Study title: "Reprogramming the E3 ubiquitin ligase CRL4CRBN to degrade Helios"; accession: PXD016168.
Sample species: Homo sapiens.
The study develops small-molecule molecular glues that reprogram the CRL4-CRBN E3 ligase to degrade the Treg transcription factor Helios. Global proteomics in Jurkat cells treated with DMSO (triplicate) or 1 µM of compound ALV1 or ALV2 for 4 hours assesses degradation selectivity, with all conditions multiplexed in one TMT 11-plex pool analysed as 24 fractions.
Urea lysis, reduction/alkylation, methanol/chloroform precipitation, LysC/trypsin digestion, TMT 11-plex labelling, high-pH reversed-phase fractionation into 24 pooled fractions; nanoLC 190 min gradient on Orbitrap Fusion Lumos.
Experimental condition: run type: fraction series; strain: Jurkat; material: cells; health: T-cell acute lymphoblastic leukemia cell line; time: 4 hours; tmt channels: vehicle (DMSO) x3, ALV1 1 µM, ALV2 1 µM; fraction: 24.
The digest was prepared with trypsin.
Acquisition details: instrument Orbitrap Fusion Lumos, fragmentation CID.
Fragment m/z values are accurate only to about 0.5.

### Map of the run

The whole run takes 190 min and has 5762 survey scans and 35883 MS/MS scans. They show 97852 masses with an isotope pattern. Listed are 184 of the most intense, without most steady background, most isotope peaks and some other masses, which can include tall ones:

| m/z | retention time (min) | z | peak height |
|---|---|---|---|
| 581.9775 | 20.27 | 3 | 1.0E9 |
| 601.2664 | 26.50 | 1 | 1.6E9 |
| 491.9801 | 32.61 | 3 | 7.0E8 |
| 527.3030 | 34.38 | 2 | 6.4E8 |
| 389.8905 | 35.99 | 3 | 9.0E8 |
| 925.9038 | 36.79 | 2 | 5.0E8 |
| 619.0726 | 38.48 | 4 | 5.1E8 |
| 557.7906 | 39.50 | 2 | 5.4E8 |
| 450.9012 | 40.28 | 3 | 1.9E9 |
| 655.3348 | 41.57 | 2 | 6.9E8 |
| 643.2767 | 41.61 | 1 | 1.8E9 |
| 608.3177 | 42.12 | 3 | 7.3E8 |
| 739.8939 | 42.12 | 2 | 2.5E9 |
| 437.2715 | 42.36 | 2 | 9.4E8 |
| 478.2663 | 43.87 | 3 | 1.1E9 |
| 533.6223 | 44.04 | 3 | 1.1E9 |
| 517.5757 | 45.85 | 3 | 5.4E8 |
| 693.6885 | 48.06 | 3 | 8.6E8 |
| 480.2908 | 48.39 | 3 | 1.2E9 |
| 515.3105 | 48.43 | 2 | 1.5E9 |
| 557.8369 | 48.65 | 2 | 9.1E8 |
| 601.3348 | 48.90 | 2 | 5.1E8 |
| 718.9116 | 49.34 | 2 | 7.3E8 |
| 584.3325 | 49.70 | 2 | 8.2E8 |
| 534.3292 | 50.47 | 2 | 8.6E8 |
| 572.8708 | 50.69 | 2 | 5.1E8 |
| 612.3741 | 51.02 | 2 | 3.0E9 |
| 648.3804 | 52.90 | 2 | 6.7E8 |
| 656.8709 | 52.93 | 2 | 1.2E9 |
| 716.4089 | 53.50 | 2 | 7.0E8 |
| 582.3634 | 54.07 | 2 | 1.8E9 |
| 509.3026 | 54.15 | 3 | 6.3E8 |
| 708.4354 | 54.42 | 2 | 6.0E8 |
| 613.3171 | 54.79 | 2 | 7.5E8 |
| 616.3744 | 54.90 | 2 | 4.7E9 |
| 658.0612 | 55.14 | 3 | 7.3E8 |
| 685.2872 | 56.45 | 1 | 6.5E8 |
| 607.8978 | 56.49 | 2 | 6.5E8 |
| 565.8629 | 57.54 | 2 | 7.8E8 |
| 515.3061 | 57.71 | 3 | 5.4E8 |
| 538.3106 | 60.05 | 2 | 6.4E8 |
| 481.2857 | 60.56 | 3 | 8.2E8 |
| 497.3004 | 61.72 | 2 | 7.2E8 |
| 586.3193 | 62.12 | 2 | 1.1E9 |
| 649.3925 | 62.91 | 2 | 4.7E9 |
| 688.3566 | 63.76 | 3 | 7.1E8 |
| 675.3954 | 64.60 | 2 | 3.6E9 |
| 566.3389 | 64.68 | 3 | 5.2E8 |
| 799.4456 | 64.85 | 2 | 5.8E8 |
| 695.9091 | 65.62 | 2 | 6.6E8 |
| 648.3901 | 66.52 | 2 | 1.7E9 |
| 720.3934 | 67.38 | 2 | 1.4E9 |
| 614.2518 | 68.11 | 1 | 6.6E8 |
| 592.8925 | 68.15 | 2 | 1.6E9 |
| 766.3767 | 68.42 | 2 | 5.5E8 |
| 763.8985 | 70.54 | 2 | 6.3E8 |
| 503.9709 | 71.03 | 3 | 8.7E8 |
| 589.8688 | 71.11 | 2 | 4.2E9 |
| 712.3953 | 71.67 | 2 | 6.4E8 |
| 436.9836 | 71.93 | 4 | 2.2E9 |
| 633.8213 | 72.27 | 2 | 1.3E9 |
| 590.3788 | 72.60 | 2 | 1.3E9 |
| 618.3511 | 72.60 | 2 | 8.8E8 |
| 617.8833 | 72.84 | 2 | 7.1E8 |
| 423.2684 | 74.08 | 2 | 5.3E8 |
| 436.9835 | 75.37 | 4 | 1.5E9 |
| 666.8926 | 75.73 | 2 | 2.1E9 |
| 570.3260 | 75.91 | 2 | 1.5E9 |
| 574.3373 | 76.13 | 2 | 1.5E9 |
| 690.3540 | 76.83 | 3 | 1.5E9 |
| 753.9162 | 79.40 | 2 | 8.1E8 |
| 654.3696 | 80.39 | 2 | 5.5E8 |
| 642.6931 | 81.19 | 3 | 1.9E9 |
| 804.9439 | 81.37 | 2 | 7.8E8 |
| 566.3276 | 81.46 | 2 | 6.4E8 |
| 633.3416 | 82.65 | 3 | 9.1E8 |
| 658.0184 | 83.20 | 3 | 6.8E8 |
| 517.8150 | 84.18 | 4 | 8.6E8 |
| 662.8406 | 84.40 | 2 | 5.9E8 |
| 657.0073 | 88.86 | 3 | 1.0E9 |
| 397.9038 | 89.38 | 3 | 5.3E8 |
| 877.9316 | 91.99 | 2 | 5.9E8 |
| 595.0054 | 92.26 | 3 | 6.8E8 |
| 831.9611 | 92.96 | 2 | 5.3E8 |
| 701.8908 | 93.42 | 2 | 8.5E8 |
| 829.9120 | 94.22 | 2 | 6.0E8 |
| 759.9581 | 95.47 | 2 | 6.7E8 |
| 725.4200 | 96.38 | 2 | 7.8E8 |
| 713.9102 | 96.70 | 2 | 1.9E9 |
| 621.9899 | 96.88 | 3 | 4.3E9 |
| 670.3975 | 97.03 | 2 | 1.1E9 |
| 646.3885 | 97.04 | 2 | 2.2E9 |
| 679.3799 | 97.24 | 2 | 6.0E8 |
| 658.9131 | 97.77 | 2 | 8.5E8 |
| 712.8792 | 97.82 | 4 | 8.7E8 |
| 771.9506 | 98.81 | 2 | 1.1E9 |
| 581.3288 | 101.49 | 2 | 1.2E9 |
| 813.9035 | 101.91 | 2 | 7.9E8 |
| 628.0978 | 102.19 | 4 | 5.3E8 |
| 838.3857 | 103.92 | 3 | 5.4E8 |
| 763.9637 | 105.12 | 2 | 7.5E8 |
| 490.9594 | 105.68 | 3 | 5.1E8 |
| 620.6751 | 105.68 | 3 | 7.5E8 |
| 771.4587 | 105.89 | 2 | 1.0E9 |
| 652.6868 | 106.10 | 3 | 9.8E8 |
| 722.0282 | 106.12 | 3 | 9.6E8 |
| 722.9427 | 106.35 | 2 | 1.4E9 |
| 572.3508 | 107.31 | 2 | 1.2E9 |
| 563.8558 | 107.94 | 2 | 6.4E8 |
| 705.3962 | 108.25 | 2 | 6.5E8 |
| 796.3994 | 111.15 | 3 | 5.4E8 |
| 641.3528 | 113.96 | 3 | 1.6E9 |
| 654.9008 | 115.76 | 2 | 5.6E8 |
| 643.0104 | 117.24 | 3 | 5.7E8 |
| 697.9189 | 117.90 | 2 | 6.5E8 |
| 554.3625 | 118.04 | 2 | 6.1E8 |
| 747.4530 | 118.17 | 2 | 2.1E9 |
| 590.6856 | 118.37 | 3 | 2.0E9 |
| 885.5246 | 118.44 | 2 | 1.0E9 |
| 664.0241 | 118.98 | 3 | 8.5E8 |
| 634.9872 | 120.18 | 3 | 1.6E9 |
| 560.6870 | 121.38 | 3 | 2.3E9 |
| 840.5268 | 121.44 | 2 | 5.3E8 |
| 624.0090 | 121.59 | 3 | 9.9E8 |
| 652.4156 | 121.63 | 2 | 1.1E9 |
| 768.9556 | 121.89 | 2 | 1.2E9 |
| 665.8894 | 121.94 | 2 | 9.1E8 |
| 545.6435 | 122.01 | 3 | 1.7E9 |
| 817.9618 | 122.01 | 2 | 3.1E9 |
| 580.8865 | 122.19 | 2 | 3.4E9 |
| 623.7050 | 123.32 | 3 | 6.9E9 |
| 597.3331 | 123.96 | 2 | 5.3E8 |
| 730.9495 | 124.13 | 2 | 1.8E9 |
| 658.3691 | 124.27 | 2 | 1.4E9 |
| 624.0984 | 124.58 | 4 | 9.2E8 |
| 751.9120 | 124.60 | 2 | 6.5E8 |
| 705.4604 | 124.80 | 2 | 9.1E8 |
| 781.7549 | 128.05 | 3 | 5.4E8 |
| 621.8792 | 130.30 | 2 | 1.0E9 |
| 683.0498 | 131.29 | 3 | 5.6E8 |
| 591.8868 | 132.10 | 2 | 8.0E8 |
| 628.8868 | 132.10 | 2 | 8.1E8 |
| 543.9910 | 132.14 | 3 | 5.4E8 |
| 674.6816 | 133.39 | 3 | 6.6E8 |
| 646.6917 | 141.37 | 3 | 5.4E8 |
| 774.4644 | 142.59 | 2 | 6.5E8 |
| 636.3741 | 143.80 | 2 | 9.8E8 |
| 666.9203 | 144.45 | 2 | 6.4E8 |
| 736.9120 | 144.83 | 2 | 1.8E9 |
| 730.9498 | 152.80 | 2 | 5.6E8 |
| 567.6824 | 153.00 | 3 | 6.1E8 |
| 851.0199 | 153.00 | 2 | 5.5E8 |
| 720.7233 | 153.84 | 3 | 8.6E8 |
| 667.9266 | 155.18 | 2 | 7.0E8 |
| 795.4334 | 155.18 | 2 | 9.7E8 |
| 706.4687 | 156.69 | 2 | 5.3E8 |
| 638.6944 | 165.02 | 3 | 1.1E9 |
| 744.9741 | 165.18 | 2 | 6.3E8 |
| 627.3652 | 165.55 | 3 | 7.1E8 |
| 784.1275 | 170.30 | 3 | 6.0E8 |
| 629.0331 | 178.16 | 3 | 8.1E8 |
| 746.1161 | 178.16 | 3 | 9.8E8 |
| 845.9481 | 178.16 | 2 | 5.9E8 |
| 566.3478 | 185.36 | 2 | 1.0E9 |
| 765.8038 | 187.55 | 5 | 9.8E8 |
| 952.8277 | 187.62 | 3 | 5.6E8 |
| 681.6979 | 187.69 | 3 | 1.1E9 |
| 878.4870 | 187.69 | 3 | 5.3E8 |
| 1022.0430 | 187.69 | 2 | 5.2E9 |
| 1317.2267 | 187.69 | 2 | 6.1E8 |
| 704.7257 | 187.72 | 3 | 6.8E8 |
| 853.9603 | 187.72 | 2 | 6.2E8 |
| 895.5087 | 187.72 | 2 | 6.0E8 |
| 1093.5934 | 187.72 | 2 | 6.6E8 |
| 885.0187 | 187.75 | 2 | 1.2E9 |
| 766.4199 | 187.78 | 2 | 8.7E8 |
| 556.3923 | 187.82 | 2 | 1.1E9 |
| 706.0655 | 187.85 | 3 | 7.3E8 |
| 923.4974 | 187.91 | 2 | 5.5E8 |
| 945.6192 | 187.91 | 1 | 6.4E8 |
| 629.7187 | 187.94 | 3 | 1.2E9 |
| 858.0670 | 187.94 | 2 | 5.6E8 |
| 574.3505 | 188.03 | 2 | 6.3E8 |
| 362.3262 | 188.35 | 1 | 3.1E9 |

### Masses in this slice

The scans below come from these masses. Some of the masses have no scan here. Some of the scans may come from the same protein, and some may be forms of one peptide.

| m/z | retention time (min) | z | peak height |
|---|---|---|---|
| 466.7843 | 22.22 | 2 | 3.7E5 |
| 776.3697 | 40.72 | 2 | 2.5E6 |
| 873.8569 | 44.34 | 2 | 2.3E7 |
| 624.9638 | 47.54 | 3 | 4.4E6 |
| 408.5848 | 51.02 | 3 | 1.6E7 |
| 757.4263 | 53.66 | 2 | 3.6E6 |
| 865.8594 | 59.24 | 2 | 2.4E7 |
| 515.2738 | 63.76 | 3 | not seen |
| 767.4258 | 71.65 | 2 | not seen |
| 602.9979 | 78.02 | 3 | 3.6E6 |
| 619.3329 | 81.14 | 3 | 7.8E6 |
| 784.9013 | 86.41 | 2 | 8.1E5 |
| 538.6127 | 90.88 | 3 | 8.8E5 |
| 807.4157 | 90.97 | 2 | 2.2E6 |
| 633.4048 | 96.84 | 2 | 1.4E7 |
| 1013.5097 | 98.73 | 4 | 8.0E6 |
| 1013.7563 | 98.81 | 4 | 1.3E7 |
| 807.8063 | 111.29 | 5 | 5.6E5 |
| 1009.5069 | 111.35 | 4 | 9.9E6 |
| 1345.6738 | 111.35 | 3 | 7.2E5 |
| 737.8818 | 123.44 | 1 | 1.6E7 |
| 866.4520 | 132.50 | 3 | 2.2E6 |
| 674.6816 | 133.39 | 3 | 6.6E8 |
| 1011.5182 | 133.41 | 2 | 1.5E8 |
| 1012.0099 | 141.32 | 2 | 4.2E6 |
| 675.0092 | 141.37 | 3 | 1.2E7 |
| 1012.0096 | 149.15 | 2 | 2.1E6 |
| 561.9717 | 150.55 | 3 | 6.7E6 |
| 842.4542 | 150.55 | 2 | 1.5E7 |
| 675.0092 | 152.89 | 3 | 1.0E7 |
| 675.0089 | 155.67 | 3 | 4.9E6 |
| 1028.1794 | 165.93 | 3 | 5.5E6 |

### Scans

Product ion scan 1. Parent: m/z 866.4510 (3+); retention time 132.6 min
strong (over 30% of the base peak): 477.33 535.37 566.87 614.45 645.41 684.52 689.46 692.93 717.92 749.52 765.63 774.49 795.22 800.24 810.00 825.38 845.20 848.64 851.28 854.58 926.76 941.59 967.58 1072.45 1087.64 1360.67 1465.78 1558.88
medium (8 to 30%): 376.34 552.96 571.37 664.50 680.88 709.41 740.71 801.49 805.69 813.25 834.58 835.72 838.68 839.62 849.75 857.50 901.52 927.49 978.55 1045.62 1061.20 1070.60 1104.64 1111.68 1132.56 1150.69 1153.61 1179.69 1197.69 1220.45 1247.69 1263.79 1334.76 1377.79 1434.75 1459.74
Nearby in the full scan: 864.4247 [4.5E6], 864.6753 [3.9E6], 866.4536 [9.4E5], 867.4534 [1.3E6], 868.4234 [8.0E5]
Putative peptide: (tmt)-DLLLT(fo)SSYLSDSGSTGEHTK(tmt), tentative; alternatively (tmt)-DLLLTS(fo)SYLSDSGSTGEHTK(tmt), doubtful; alternatively (tmt)-DLLLTSS(fo)YLSDSGSTGEHTK(tmt), doubtful
Too few site-determining ions to place the modification firmly.
Source protein: Amino acid transporter heavy chain SLC3A2 (SLC3A2, P08195)
Ion assignments under the best match:
- y5, 800.24
- b4, 684.52
- y3, 614.45
- y2, 477.33
- y14^3 or y9^2, 566.87
- b11, 1465.78
- y1, 376.34
- b3, 571.37
- b9, 1263.79
- b19^2, 1111.68
- b18^2, 1061.20
- b13^2, 805.69
- y18^2, 1070.60
- y11, 1334.76
- b8, 1150.69
- y8, 1045.62
- y10, 1247.69
- y6, 901.52
- y9, 1132.56

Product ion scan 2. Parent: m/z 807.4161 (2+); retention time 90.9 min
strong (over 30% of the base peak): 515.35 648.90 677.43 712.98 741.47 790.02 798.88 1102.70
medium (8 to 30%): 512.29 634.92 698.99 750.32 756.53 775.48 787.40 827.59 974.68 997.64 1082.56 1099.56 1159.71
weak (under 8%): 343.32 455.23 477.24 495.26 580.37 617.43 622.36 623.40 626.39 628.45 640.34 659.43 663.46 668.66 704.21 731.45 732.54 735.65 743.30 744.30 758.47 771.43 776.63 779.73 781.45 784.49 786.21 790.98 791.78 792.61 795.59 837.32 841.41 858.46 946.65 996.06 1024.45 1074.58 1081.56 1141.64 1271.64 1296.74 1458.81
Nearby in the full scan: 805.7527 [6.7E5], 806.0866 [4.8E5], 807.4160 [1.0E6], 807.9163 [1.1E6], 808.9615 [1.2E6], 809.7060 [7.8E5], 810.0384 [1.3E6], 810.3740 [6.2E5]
Putative peptide: (tmt)-IGDLQAFQGHGAGN, confident
Source protein: Amino acid transporter heavy chain SLC3A2 (SLC3A2, P08195)
Ion assignments:
- parent-H2O^2, 798.88
- b12^2, 712.98
- b11^2, 677.43
- b13^2, 741.47
- b8, 1102.70
- b3, 515.35
- b10^2, 648.90
- b9, 1159.71
- b7, 974.68
- y11, 1099.56
- b6, 827.59
- b5, 756.53
- y6, 512.29
- y11-NH3, 1082.56
- y8, 787.40
- b10, 1296.74
- y9, 858.46
- y7-NH3, 623.40
- y5, 455.23
- y7, 640.34
- b4, 628.45
- y6-NH3, 495.26
- y13, 1271.64
- b1, 343.32
- y9-NH3, 841.41
- y7-H2O, 622.36
- b9-H2O, 1141.64
- y11-H2O, 1081.56
- a7, 946.65

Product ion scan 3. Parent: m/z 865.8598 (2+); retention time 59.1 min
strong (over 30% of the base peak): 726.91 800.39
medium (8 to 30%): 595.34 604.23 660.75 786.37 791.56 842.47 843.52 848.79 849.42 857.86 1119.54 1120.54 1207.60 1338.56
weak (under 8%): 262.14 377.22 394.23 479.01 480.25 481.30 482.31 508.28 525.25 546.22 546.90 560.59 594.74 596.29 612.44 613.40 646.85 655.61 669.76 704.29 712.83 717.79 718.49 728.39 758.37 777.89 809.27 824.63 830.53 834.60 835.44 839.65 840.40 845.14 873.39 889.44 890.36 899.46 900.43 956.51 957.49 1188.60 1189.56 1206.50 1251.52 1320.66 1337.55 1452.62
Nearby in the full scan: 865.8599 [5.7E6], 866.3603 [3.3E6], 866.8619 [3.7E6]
Putative peptide: (tmt)-GGHMDDGGYSMNFN, confident
Source protein: RNA-binding motif protein, X chromosome (RBMX, P38159) (or a close relative)
Ion assignments:
- y5-NH3 or b4-NH3, 595.34
- y10 or b9, 1119.54
- b10^2, 604.23
- b6, 842.47
- b11, 1337.55
- b3, 481.30
- b10-NH3, 1189.56
- b10, 1206.50
- b8, 956.51
- b7, 899.46
- y3, 394.23
- b3+i, 482.31
- y4, 525.25

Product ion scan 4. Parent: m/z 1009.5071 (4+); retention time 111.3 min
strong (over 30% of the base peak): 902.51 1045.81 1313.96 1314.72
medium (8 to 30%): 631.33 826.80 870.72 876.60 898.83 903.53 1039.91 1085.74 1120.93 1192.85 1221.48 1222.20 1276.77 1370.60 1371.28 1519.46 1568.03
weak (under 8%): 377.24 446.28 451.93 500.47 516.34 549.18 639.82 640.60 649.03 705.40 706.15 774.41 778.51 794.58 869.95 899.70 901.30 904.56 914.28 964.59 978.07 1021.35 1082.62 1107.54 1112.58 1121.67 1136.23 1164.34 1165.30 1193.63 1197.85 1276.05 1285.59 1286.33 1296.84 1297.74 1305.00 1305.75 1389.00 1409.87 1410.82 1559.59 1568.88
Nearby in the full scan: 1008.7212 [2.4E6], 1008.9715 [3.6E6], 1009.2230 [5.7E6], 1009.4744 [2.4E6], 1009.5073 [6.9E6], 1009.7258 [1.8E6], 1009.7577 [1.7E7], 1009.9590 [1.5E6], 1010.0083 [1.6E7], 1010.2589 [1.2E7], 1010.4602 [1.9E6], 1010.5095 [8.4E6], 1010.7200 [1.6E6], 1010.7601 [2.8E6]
Putative peptide: (tmt)-SQASGNQPPSILGQGGSAQNMGPRPGAPSQGLFGQPSSR, confident
Source protein: Nuclear receptor coactivator 5 (NCOA5, Q9HCD5)
Ion assignments:
- b7, 902.51
- y27^2, 1313.96
- b7+i, 903.53
- y25^2, 1221.48
- y28^2 or y14-H2O, 1370.60
- y22^2 or b21^2, 1120.93
- y24^2, 1192.85
- y18^2 or b17^2, 898.83
- b15^2, 826.80
- y6, 631.33
- y23^2, 1164.34
- b12, 1409.87
- b6, 774.41
- y20^2, 1021.35
- b11, 1296.84
- b12+i, 1410.82
- b3, 516.34
- y7, 778.51
- b11+i, 1297.74
- y17^2, 869.95

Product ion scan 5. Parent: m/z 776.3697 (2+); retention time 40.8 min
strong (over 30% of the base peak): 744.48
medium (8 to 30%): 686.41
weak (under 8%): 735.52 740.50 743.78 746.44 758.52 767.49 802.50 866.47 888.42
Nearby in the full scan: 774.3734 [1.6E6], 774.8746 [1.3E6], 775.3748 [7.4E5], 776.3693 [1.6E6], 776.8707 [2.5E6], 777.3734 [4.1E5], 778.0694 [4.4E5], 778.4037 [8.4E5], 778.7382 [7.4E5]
Putative peptide: (tmt)-TM(ox)SVSDFNYSR, tentative
Source protein: Erbin (ERBIN, Q96RT1), if the peptide is right
Ion assignments:
- y5, 686.41
- b6, 866.47
- parent-H2O^2, 767.49

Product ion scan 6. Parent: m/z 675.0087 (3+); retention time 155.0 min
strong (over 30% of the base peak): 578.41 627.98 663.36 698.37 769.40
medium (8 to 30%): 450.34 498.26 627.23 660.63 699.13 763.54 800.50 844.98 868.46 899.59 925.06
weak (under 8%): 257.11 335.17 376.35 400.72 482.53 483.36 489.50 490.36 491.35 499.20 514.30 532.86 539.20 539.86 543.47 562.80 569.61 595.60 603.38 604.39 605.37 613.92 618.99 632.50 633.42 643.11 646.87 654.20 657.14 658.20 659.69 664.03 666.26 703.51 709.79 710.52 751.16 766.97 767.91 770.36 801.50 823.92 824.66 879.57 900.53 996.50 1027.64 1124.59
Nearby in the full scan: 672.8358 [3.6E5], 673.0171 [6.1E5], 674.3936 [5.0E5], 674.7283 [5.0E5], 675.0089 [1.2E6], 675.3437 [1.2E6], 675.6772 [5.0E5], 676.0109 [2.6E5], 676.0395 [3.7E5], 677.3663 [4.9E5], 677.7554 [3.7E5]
Putative peptide: (tmt)-ELAQ(deam)QVQQVAAEYC(cam)R, tentative; alternatively (tmt)-ELAQQ(deam)VQQVAAEYC(cam)R, tentative
Too few site-determining ions to place the modification firmly.
Source protein: Probable ATP-dependent RNA helicase DDX5 (DDX5, P17844)
Ion assignments under the best match:
- b9^2, 627.98
- y6, 769.40
- b10^2, 663.36
- y5, 698.37
- b8^2, 578.41
- y3, 498.26
- y4, 627.23
- b6, 899.59
- b6^2, 450.34
- b12^2, 763.54
- y7, 868.46
- b5, 800.50
- b13^2, 844.98
- b14^2, 925.06
- y6+i, 770.36
- b7^2, 514.30
- y8, 996.50
- b7, 1027.64
- y9^2, 562.80
- y2, 335.17
- y9, 1124.59
- y3+i, 499.20
- b3, 543.47
- b6+i, 900.53
- b5+i, 801.50

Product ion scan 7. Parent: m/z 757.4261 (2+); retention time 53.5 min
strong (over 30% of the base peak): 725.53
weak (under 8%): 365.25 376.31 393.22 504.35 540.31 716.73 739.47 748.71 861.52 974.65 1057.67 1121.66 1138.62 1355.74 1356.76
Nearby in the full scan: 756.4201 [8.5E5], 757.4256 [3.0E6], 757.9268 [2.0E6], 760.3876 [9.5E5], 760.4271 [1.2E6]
Putative peptide: (tmt)-YM(ox)IGNSVQK(tmt), fairly confident
Source protein: Erbin (ERBIN, Q96RT1)
Ion assignments:
- parent-H2O^2, 748.71
- y6, 861.52
- y1, 376.31
- y2, 504.35
- a1, 365.25
- b8, 1138.62
- b2, 540.31

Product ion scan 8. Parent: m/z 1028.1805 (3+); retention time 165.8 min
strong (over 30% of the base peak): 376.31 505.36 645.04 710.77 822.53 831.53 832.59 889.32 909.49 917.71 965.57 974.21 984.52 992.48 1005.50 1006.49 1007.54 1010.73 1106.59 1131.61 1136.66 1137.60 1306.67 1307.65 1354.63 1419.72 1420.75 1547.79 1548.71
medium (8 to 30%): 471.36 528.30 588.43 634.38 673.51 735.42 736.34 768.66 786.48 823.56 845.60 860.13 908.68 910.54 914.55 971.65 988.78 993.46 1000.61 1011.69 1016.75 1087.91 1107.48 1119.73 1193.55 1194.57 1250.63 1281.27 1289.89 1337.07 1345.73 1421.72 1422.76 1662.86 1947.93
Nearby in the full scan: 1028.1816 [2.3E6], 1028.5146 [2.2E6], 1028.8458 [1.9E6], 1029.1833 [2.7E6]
Putative peptide: (tmt)-QEDENFNSLLQNGDILNSSTEEK(tmt), confident
Source protein: Erbin (ERBIN, Q96RT1)
Ion assignments:
- y8, 1136.66
- b10, 1419.72
- y6, 909.49
- b9, 1306.67
- b9+i, 1307.65
- b10+i, 1420.75
- y5, 822.53
- y8+i, 1137.60
- y7-NH3, 1006.49
- b15^2, 974.21
- y14^2, 889.32
- b14^2, 917.71
- b11, 1547.79
- y2, 505.36
- y1, 376.31
- b7, 1106.59
- y7-H2O, 1005.50
- b11+i, 1548.71
- b6, 992.48
- b12^2, 831.53
- y6+i, 910.54
- y3, 634.38
- y4, 735.42
- b14-H2O^2, 908.68
- y18^2, 1119.73
- b13^2, 860.13
- y5+i, 823.56
- b7+i, 1107.48
- b17^2, 1087.91
- b8, 1193.55
- b21^2 or y21-H2O^2, 1289.89
- b6+i, 993.46
- y12^2, 768.66

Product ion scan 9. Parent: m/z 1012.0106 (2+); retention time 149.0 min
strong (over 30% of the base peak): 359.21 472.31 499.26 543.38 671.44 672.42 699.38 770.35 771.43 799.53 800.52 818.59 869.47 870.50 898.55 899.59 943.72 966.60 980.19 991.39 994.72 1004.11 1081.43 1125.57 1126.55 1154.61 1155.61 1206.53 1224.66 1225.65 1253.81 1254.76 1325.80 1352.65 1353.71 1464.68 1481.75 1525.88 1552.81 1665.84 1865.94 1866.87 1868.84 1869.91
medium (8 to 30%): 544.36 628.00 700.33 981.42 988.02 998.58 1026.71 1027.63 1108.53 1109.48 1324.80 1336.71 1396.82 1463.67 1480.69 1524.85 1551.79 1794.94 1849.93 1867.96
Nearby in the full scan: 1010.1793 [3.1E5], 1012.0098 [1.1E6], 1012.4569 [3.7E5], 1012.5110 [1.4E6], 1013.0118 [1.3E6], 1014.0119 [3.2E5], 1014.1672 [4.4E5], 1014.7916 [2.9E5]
Putative peptide: (tmt)-ELAQQVQQ(deam)VAAEYC(cam)R, doubtful; alternatively (tmt)-ELAQQVQ(deam)QVAAEYC(cam)R, doubtful
Too few site-determining ions to place the modification firmly.
Source protein: Probable ATP-dependent RNA helicase DDX5 (DDX5, P17844), if the peptide is right
Ion assignments under the best match:
- b5, 799.53
- b9, 1254.76
- b6, 898.55
- b12, 1525.88
- b3, 543.38
- y9, 1125.57
- b10, 1325.80
- b4, 671.44
- b2, 472.31
- y8^2, 499.26
- y10, 1224.66
- b1, 359.21
- b8, 1155.61
- y11, 1352.65
- b4+i, 672.42
- y13, 1551.79
- b11, 1396.82
- b7, 1026.71
- y12-NH3, 1463.67
- y9-NH3, 1108.53
- a7, 998.58
- y12, 1480.69
- b3+i, 544.36

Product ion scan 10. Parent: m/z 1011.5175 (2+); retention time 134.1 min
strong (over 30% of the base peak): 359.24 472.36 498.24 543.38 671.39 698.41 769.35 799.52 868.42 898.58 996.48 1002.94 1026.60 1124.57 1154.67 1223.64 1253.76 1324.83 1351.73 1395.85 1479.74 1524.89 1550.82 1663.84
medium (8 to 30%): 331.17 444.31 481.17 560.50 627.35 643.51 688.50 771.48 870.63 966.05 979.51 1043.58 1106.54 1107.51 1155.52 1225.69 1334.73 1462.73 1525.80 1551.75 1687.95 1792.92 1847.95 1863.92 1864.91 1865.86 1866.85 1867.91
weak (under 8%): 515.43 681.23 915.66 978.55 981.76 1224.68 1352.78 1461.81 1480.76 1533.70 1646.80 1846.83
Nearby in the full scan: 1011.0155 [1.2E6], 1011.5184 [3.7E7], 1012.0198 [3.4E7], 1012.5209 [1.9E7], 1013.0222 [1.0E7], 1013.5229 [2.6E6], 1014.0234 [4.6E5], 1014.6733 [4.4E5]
Putative peptide: (tmt)-ELAQQVQQVAAEYC(cam)R, confident
Source protein: Probable ATP-dependent RNA helicase DDX5 (DDX5, P17844)
Ion assignments:
- y13, 1550.82
- b6, 898.58
- y9, 1124.57
- b5, 799.52
- y6, 769.35
- b9, 1253.76
- y11, 1351.73
- y10, 1223.64
- y12, 1479.74
- b8, 1154.67
- y14, 1663.84
- b10, 1324.83
- b12, 1524.89
- b4, 671.39
- b3, 543.38
- b1, 359.24
- parent-H2O^2, 1002.94
- y7, 868.42
- b7, 1026.60
- b2, 472.36
- y5, 698.41
- b11, 1395.85
- y3, 498.24
- y8, 996.48
- y4, 627.35
- y9-NH3, 1107.51
- y12-NH3, 1462.73
- a5, 771.48
- b14, 1847.95
- b13, 1687.95
- y8-NH3, 979.51
- y11-NH3, 1334.73
- y3-NH3, 481.17
- a2, 444.31
- a1, 331.17
- y9-H2O, 1106.54
- a4, 643.51
- y13+i, 1551.75
- b8+i, 1155.52
- b12+i, 1525.80
- a6, 870.63
- y10+i, 1224.68
- y11+i, 1352.78
- y14-NH3, 1646.80
- y13-NH3, 1533.70
- a3, 515.43
- y12-H2O, 1461.81
- y12+i, 1480.76
- y8-H2O, 978.55
- y5-NH3, 681.23

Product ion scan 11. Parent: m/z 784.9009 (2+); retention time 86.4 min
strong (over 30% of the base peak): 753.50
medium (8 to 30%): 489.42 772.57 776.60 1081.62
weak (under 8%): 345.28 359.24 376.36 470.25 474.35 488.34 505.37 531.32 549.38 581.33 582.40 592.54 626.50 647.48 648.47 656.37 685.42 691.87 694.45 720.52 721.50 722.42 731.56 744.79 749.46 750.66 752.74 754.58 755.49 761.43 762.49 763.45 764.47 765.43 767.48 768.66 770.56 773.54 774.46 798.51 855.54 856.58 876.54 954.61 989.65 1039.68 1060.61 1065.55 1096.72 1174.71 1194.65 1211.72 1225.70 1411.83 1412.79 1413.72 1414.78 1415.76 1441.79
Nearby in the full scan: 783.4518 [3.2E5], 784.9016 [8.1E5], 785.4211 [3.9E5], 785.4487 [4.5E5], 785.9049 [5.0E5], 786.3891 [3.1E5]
Putative peptide: unidentified

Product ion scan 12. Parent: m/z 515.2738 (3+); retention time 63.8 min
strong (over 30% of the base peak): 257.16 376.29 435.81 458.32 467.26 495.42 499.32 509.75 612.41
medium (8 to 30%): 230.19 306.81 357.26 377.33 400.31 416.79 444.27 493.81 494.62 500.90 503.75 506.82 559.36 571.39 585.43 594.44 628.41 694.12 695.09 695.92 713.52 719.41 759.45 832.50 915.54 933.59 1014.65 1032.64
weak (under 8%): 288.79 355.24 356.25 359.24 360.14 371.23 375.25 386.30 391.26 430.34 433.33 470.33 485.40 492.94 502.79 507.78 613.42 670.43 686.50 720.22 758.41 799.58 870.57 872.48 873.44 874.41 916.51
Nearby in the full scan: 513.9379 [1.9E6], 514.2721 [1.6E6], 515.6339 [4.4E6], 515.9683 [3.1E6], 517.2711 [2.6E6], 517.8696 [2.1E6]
Putative peptide: no confident match

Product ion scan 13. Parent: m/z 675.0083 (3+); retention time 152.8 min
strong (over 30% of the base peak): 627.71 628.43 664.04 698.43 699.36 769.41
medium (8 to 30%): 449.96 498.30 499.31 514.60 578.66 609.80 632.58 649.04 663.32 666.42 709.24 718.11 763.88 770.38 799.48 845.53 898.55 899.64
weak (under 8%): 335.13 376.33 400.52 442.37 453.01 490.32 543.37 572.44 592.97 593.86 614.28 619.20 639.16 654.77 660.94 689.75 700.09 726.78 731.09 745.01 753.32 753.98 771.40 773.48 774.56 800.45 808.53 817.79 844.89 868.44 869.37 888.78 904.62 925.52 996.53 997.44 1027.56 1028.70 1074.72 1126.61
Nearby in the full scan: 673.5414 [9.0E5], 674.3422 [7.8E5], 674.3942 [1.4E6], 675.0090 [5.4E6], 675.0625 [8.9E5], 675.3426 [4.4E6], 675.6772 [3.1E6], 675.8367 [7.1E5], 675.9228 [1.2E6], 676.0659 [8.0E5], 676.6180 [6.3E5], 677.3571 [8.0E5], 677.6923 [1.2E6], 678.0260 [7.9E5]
Putative peptide: (tmt)-ELAQQVQ(deam)QVAAEYC(cam)R, tentative; alternatively (tmt)-ELAQQ(deam)VQQVAAEYC(cam)R, doubtful; alternatively (tmt)-ELAQ(deam)QVQQVAAEYC(cam)R, doubtful
Too few site-determining ions to place the modification firmly.
Source protein: Probable ATP-dependent RNA helicase DDX5 (DDX5, P17844)
Ion assignments under the best match:
- b9^2, 627.71
- b11^2, 699.36
- y6, 769.41
- y5, 698.43
- b12^2, 763.88
- y3, 498.30
- b8^2, 578.66
- b10^2, 663.32
- b7^2, 514.60
- b6^2, 449.96
- b6, 898.55
- b6+i, 899.64
- b5, 799.48
- y2, 335.13
- y7, 868.44
- b3, 543.37
- b7, 1027.56
- y8, 996.53

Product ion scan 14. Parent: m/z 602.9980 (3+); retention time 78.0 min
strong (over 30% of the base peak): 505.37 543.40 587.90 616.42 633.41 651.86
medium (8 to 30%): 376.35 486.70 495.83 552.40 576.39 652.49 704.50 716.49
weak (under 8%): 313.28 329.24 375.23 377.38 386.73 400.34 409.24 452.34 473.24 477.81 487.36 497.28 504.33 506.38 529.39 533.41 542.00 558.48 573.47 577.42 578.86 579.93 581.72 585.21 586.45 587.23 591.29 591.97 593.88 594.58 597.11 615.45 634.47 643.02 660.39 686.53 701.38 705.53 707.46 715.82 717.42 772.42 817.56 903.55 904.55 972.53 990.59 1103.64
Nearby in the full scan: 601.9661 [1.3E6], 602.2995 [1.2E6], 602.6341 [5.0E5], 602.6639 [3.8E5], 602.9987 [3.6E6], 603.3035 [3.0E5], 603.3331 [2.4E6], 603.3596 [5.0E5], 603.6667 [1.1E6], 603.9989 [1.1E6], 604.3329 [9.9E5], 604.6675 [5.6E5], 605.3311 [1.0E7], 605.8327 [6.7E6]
Putative peptide: (tmt)-NAASGAAMSLAGAEK(tmt), confident
Source protein: Amino acid transporter heavy chain SLC3A2 (SLC3A2, P08195)
Ion assignments:
- b11^2, 587.90
- b13^2, 651.86
- y4, 633.41
- b10-H2O^2, 543.40
- y2, 505.37
- b12^2, 616.42
- y1, 376.35
- b14^2, 716.49
- y5, 704.50
- b10^2, 552.40
- y3, 576.39
- b9-H2O^2, 486.70
- b9^2, 495.83
- b11-H2O^2, 578.86
- y4-H2O, 615.45
- b8^2, 452.34
- y4+i, 634.47
- b8, 903.55
- parent-H2O^3, 597.11
- b7, 772.42
- b7^2, 386.73
- y2+i, 506.38
- b6, 701.38
- y6, 817.56
- b9-H2O, 972.53
- y3-H2O, 558.48
- b9, 990.59
- y1+i, 377.38
- b10, 1103.64
- y3+i, 577.42
- y5+i, 705.53

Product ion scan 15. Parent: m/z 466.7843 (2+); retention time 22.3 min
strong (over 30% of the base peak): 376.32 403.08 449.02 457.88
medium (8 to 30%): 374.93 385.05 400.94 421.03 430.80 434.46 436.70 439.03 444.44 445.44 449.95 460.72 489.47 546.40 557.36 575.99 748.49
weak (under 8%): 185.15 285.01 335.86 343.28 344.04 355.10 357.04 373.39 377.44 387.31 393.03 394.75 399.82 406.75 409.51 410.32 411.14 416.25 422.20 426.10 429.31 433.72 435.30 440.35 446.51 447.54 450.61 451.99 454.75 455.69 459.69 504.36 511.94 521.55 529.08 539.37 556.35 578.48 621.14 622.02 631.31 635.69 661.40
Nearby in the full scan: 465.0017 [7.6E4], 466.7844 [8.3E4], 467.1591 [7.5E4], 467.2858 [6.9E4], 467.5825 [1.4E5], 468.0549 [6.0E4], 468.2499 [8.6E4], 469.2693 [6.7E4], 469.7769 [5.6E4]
Putative peptide: no peptide assigned

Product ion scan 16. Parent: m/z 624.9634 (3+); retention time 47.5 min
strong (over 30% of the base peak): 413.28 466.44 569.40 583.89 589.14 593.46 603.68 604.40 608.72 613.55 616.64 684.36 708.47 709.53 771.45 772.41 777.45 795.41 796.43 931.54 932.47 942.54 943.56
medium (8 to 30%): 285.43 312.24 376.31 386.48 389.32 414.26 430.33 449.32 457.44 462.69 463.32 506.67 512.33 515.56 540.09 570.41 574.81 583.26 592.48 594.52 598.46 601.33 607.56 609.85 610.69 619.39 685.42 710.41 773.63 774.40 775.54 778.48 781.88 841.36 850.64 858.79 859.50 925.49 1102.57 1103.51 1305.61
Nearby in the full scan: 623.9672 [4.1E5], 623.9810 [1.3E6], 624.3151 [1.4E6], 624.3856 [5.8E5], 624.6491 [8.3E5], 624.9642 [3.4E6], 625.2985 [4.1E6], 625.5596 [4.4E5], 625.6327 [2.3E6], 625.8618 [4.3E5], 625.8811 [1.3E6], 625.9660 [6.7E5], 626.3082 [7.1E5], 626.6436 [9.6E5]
Putative peptide: (tmt)-VTYDSFC(cam)SN(deam)GVTHR, confident
Source protein: Integrin beta-2 (ITGB2, P05107)
Ion assignments:
- b3, 593.46
- y7, 771.45
- y3, 413.28
- b5, 795.41
- b6, 942.54
- b4, 708.47
- y8^2, 466.44
- y5, 569.40
- b5+i, 796.43
- y6, 684.36
- y8, 931.54
- b5-H2O, 777.45
- y9^2, 540.09
- y5+i, 570.41
- y6+i, 685.42
- y5^2, 285.43
- y10^2, 583.26
- y8-H2O^2, 457.44
- b3+i, 594.52
- y3+i, 414.26
- y2, 312.24
- parent-H2O^3, 619.39
- y7^2, 386.48
- y4, 512.33
- b2, 430.33
- b7, 1102.57

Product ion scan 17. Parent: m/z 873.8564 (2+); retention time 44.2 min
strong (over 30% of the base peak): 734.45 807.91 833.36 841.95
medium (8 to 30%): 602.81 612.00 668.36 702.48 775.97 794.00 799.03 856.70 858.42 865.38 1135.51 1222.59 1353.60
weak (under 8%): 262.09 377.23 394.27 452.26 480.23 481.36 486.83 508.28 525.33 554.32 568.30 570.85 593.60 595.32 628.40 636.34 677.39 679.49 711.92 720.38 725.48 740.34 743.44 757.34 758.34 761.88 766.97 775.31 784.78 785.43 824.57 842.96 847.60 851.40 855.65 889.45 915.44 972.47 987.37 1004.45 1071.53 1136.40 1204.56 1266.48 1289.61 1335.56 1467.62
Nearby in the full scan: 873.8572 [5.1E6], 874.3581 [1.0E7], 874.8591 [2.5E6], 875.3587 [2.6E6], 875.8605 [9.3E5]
Compared with scan 3, the neutral mass is about 15.99 Da heavier. Recurring here: that scan's b3, y3 and y4. Shifted by that mass, divided by the ion's charge: that scan's b6 to 858.42, b7 to 915.44, b8 to 972.47, b10 to 1222.59, b10^2 to 612.00.
Putative peptide: (tmt)-GGHM(ox)DDGGYSMNFN, confident
Source protein: RNA-binding motif protein, X chromosome (RBMX, P38159) (or a close relative)
Ion assignments:
- b13^2, 807.91
- b12^2, 734.45
- b9, 1135.51
- b6, 858.42
- b11, 1353.60
- b10-H2O^2, 602.81
- b10^2, 612.00
- y12^2, 702.48
- b11-H2O^2, 668.36
- b10, 1222.59
- b13-H2O^2, 799.03
- b5-H2O, 725.48
- b5, 743.44
- b9^2, 568.30
- b3, 481.36
- b11^2, 677.39
- b8, 972.47
- b10-H2O, 1204.56
- b11-H2O, 1335.56
- b7, 915.44
- y5-NH3, 595.32
- b4, 628.40
- y8, 889.45
- y3, 394.27
- b8^2, 486.83
- y6-H2O, 757.34
- b12, 1467.62
- y11, 1266.48
- y4, 525.33
- b9+i, 1136.40

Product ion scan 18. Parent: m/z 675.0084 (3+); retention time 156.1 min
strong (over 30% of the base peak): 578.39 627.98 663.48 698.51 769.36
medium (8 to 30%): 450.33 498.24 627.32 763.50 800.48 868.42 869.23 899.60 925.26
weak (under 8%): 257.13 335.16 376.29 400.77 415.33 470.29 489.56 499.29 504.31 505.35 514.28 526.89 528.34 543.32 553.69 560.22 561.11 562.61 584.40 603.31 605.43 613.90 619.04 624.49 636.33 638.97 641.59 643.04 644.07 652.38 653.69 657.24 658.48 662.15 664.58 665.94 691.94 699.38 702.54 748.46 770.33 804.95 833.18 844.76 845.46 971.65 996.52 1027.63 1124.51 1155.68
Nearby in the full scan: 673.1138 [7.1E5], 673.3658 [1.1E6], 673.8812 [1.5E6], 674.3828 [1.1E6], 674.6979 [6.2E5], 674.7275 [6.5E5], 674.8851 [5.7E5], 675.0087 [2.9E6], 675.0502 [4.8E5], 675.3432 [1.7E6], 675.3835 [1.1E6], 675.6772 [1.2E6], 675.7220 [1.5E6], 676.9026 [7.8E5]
Compared with scan 10, this peptide measures about 0.98 Da heavier. Shared peaks include scan 10's b3, y3, y4, y5, y6, y7, y8 and y9.
Putative peptide: (tmt)-ELAQQ(deam)VQQVAAEYC(cam)R, tentative; alternatively (tmt)-ELAQ(deam)QVQQVAAEYC(cam)R, tentative
Too few site-determining ions to place the modification firmly.
Source protein: Probable ATP-dependent RNA helicase DDX5 (DDX5, P17844)
Ion assignments under the best match:
- b9^2, 627.98
- y6, 769.36
- y5, 698.51
- b10^2, 663.48
- b8^2, 578.39
- y3, 498.24
- y4, 627.32
- b6, 899.60
- b12^2, 763.50
- b6^2, 450.33
- b14^2, 925.26
- b5, 800.48
- y7, 868.42
- y8, 996.52
- y5+i, 699.38
- y6+i, 770.33
- y2, 335.16
- b7, 1027.63
- b3, 543.32
- y9, 1124.51
- y3+i, 499.29
- b8, 1155.68

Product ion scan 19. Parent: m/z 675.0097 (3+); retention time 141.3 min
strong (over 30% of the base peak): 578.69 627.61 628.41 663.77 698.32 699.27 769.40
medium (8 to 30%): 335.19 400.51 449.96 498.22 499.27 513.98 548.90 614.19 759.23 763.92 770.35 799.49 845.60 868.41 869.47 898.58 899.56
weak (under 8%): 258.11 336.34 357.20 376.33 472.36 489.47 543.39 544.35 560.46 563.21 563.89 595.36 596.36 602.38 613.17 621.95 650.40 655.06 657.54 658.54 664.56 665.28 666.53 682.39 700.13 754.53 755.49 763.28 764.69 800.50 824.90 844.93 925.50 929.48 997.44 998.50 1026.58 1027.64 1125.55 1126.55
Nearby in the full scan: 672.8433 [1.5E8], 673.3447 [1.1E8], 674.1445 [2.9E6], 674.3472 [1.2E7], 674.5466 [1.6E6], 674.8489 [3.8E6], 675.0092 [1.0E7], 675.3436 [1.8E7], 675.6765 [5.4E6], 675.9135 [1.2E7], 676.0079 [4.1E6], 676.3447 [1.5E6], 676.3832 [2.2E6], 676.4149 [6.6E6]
Compared with scan 10, this peptide measures about 0.99 Da heavier. The peaks in common include scan 10's b3, b5, b6, b7, y3, y5, y6 and y7.
Putative peptide: (tmt)-ELAQQVQQ(deam)VAAEYC(cam)R, fairly confident
Source protein: Probable ATP-dependent RNA helicase DDX5 (DDX5, P17844)
Ion assignments:
- b8^2, 578.69
- b10^2, 663.77
- b9^2, 627.61
- b11^2, 699.27
- y5, 698.32
- y6, 769.40
- y3, 498.22
- b6^2, 449.96
- b6, 898.58
- y7, 868.41
- b5^2, 400.51
- b7^2, 513.98
- b5, 799.49
- y2, 335.19
- b3, 543.39
- y8, 997.44
- y9, 1125.55
- b7, 1026.58
- b13^2, 844.93
- y9^2, 563.21
- b2, 472.36

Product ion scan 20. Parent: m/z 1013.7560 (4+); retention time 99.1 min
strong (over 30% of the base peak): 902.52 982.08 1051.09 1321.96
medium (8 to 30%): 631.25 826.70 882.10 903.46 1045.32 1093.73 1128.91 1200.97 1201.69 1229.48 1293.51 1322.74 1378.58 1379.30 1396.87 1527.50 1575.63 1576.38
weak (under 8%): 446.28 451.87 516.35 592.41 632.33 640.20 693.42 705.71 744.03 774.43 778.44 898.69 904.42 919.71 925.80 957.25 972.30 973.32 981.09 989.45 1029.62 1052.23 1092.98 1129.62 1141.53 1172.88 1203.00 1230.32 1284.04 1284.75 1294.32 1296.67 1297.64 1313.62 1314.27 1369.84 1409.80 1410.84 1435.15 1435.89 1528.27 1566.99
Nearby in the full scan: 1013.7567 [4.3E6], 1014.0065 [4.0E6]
Compared with scan 4, this peptide measures about 17.00 Da heavier. Shared peaks include that scan's b3, b6, b7, b11, b12, b15^2, y6 and y7. Moved by the same mass, divided by the ion's charge: that scan's y20^2 to 1029.62, y24^2 to 1200.97, y25^2 to 1229.48, y27^2 to 1321.96.
Putative peptide: (tmt)-SQASGNQPPSILGQGGSAQN(deam)M(ox)GPRPGAPSQGLFGQPSSR, tentative; alternatively (tmt)-SQASGNQPPSILGQGGSAQNM(ox)GPRPGAPSQ(deam)GLFGQPSSR, doubtful; alternatively (tmt)-SQASGNQPPSILGQGGSAQNM(ox)GPRPGAPSQGLFGQ(deam)PSSR, doubtful; alternatively (tmt)-SQASGNQPPSILGQGGSAQ(deam)NM(ox)GPRPGAPSQGLFGQPSSR, doubtful
Too few site-determining ions to place the modification firmly.
Source protein: Nuclear receptor coactivator 5 (NCOA5, Q9HCD5)
Ion assignments under the best match:
- y32^3, 1051.09
- b7, 902.52
- y27^2, 1321.96
- b7+i, 903.46
- y25^2, 1229.48
- y28^2, 1378.58
- y24^2, 1200.97
- y21^2 or y33^3, 1093.73
- y31^2, 1527.50
- y22^2 or b21^2, 1128.91
- b27^2, 1396.87
- y32^2, 1575.63
- y6, 631.25
- y27^3, 882.10
- y26^2, 1293.51
- b15^2, 826.70
- b24^2, 1284.04
- y20^2, 1029.62
- b6, 774.43
- b11, 1296.67
- b3, 516.35
- b12, 1409.80
- b12+i, 1410.84
- y4, 446.28
- y7, 778.44
- y29^2, 1435.15
- y6+i, 632.33

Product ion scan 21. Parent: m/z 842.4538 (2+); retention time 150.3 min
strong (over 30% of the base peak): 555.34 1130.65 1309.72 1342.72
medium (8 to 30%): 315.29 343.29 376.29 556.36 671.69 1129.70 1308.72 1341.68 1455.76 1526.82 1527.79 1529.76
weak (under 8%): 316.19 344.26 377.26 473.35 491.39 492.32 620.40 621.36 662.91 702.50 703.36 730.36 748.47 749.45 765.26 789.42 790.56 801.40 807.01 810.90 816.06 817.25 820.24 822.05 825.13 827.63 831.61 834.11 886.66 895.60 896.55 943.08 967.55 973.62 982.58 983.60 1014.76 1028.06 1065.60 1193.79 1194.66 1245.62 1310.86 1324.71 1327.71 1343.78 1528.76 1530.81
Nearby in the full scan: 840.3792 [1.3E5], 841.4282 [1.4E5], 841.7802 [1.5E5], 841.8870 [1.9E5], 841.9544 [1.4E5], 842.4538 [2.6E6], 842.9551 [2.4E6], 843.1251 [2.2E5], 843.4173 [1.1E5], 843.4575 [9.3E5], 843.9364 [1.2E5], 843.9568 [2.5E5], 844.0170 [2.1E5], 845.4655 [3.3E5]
Putative peptide: (tmt)-LPDFSFQEDK(tmt), confident
Source protein: Zinc finger FYVE domain-containing protein 16 (ZFYVE16, Q7Z3T8)
Ion assignments:
- b3, 555.34
- y1, 376.29
- b1, 343.29
- y9, 1341.68
- y7, 1129.70
- y9^2, 671.69
- b9, 1308.72
- a1, 315.29
- y1+i, 377.26
- y2-H2O, 473.35
- y4, 748.47
- y3, 620.40
- y2, 491.39
- y5, 895.60
- y6, 982.58
- y9-NH3, 1324.71
- b4, 702.50
- b5, 789.42
- y4-H2O, 730.36
- b8, 1193.79

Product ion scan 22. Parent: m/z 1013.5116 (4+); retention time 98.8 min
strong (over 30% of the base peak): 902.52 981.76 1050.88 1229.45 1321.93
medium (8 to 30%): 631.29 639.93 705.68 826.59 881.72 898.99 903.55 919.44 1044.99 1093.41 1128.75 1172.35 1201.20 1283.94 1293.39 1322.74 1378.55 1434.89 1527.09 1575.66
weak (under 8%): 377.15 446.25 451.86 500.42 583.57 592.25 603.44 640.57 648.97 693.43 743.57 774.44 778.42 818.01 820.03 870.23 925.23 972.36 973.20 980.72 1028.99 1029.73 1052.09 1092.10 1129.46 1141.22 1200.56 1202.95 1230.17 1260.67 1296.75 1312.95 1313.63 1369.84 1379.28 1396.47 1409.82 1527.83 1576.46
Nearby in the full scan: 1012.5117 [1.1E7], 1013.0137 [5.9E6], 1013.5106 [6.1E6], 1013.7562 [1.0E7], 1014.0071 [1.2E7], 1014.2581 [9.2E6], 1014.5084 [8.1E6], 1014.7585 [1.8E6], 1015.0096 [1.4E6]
Against scan 4, the neutral mass is about 16.02 Da heavier. The peaks in common include that scan's b6, b7, b11, b12, b15^2, y6 and y7. Moved by the same mass, divided by the ion's charge: scan 4's y20^2 to 1028.99, y23^2 to 1172.35, y24^2 to 1200.56, y25^2 to 1229.45, y27^2 to 1321.93.
Putative peptide: (tmt)-SQASGNQPPSILGQGGSAQNM(ox)GPRPGAPSQGLFGQPSSR, fairly confident
Source protein: Nuclear receptor coactivator 5 (NCOA5, Q9HCD5)
Ion assignments:
- y32^3, 1050.88
- b7, 902.52
- y27^2, 1321.93
- y25^2, 1229.45
- y28^2, 1378.55
- b7+i, 903.55
- y32^2, 1575.66
- y31^2, 1527.09
- y22^2 or b21^2, 1128.75
- y21^2 or y33^3, 1093.41
- b24^2, 1283.94
- y6, 631.29
- y26^2, 1293.39
- y27^3, 881.72
- y28^3, 919.44
- b15^2, 826.59
- y23^2, 1172.35
- y29^2, 1434.89
- b12^2, 705.68
- y24^2, 1200.56
- b27^2, 1396.47
- b12, 1409.82
- b11, 1296.75
- y4, 446.25
- b6, 774.44
- y7, 778.42
- y15^2, 743.57
- y12, 1260.67
- y20^2, 1028.99
- b4, 603.44
- y13-H2O, 1313.63

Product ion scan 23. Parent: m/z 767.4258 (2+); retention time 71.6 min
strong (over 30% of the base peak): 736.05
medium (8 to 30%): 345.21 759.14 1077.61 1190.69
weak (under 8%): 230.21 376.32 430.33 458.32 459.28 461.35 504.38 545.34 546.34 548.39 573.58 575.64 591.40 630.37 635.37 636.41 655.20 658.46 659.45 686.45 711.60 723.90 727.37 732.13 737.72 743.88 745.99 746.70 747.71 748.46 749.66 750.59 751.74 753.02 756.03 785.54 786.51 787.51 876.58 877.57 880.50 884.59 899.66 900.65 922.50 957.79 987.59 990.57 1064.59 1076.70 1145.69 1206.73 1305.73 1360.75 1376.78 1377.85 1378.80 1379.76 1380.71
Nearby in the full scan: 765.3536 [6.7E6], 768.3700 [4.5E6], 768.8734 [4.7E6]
Putative peptide: (tmt)-DISIQLSSAQSR, fairly confident
Source protein: Centrosomal protein CEP57L1 (CEP57L1, Q8IYX8)
Ion assignments:
- b1, 345.21
- b3, 545.34
- b5, 786.51
- y8, 876.58
- b6, 899.66
- b4, 658.46
- y10, 1076.70
- y4, 461.35
- y6, 635.37
- y7, 748.46
- b2, 458.32
- a4, 630.37
- a2, 430.33
- b3+i, 546.34
- y5, 548.39

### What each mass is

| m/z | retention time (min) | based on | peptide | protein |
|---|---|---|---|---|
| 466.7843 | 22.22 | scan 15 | unknown | - |
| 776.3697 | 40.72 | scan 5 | (tmt)-TM(ox)SVSDFNYSR (uncertain) | ERBIN, if the peptide is right |
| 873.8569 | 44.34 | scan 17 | (tmt)-GGHM(ox)DDGGYSMNFN | RBMX (or a close relative) |
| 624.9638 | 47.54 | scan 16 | (tmt)-VTYDSFC(cam)SN(deam)GVTHR | ITGB2 |
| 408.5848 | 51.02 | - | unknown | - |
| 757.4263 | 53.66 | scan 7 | (tmt)-YM(ox)IGNSVQK(tmt) | ERBIN |
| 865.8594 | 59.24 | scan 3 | (tmt)-GGHMDDGGYSMNFN | RBMX (or a close relative) |
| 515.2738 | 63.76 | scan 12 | unknown | - |
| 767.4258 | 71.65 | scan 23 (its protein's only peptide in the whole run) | (tmt)-DISIQLSSAQSR | CEP57L1 (rests on one peptide) |
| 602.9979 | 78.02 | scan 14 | (tmt)-NAASGAAMSLAGAEK(tmt) | SLC3A2 |
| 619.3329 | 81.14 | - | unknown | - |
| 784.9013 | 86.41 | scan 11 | unknown | - |
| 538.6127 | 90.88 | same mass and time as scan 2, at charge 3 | (tmt)-IGDLQAFQGHGAGN | SLC3A2 |
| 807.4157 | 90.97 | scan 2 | (tmt)-IGDLQAFQGHGAGN | SLC3A2 |
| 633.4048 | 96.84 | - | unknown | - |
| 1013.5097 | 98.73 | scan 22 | (tmt)-SQASGNQPPSILGQGGSAQNM(ox)GPRPGAPSQGLFGQPSSR | NCOA5 |
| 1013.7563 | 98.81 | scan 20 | (tmt)-SQASGNQPPSILGQGGSAQN(deam)M(ox)GPRPGAPSQGLFGQPSSR (site uncertain) | NCOA5 |
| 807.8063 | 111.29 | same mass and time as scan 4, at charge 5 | (tmt)-SQASGNQPPSILGQGGSAQNMGPRPGAPSQGLFGQPSSR | NCOA5 |
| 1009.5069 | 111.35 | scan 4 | (tmt)-SQASGNQPPSILGQGGSAQNMGPRPGAPSQGLFGQPSSR | NCOA5 |
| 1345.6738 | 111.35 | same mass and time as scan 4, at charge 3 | (tmt)-SQASGNQPPSILGQGGSAQNMGPRPGAPSQGLFGQPSSR | NCOA5 |
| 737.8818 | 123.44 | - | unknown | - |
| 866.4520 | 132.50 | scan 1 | (tmt)-DLLLT(fo)SSYLSDSGSTGEHTK(tmt) (site uncertain) | SLC3A2 |
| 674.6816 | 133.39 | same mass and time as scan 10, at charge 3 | (tmt)-ELAQQVQQVAAEYC(cam)R | DDX5 |
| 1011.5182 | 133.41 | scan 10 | (tmt)-ELAQQVQQVAAEYC(cam)R | DDX5 |
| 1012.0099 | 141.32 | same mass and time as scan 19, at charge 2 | (tmt)-ELAQQVQQ(deam)VAAEYC(cam)R | DDX5 |
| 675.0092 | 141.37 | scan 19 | (tmt)-ELAQQVQQ(deam)VAAEYC(cam)R | DDX5 |
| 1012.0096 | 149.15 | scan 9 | (tmt)-ELAQQVQQ(deam)VAAEYC(cam)R (only a guess) | DDX5, if the peptide is right |
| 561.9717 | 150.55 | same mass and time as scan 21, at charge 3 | (tmt)-LPDFSFQEDK(tmt) | ZFYVE16 |
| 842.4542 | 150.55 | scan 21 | (tmt)-LPDFSFQEDK(tmt) | ZFYVE16 |
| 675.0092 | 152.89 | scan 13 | (tmt)-ELAQQVQ(deam)QVAAEYC(cam)R (site uncertain) | DDX5 |
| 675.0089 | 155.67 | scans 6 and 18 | (tmt)-ELAQQ(deam)VQQVAAEYC(cam)R (site uncertain) | DDX5 |
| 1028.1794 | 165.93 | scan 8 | (tmt)-QEDENFNSLLQNGDILNSSTEEK(tmt) | ERBIN |

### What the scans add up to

- Scans 1, 2 and 14: 3 peptides of Amino acid transporter heavy chain SLC3A2 (SLC3A2, P08195). These scans cover residues 126-140, 227-240 and 397-416 of its 630 residues.
- Scans 7 and 8: 2 peptides of Erbin (ERBIN, Q96RT1). These scans cover residues 552-560 and 697-719 of its 1412 residues. Scan 5 may belong here too.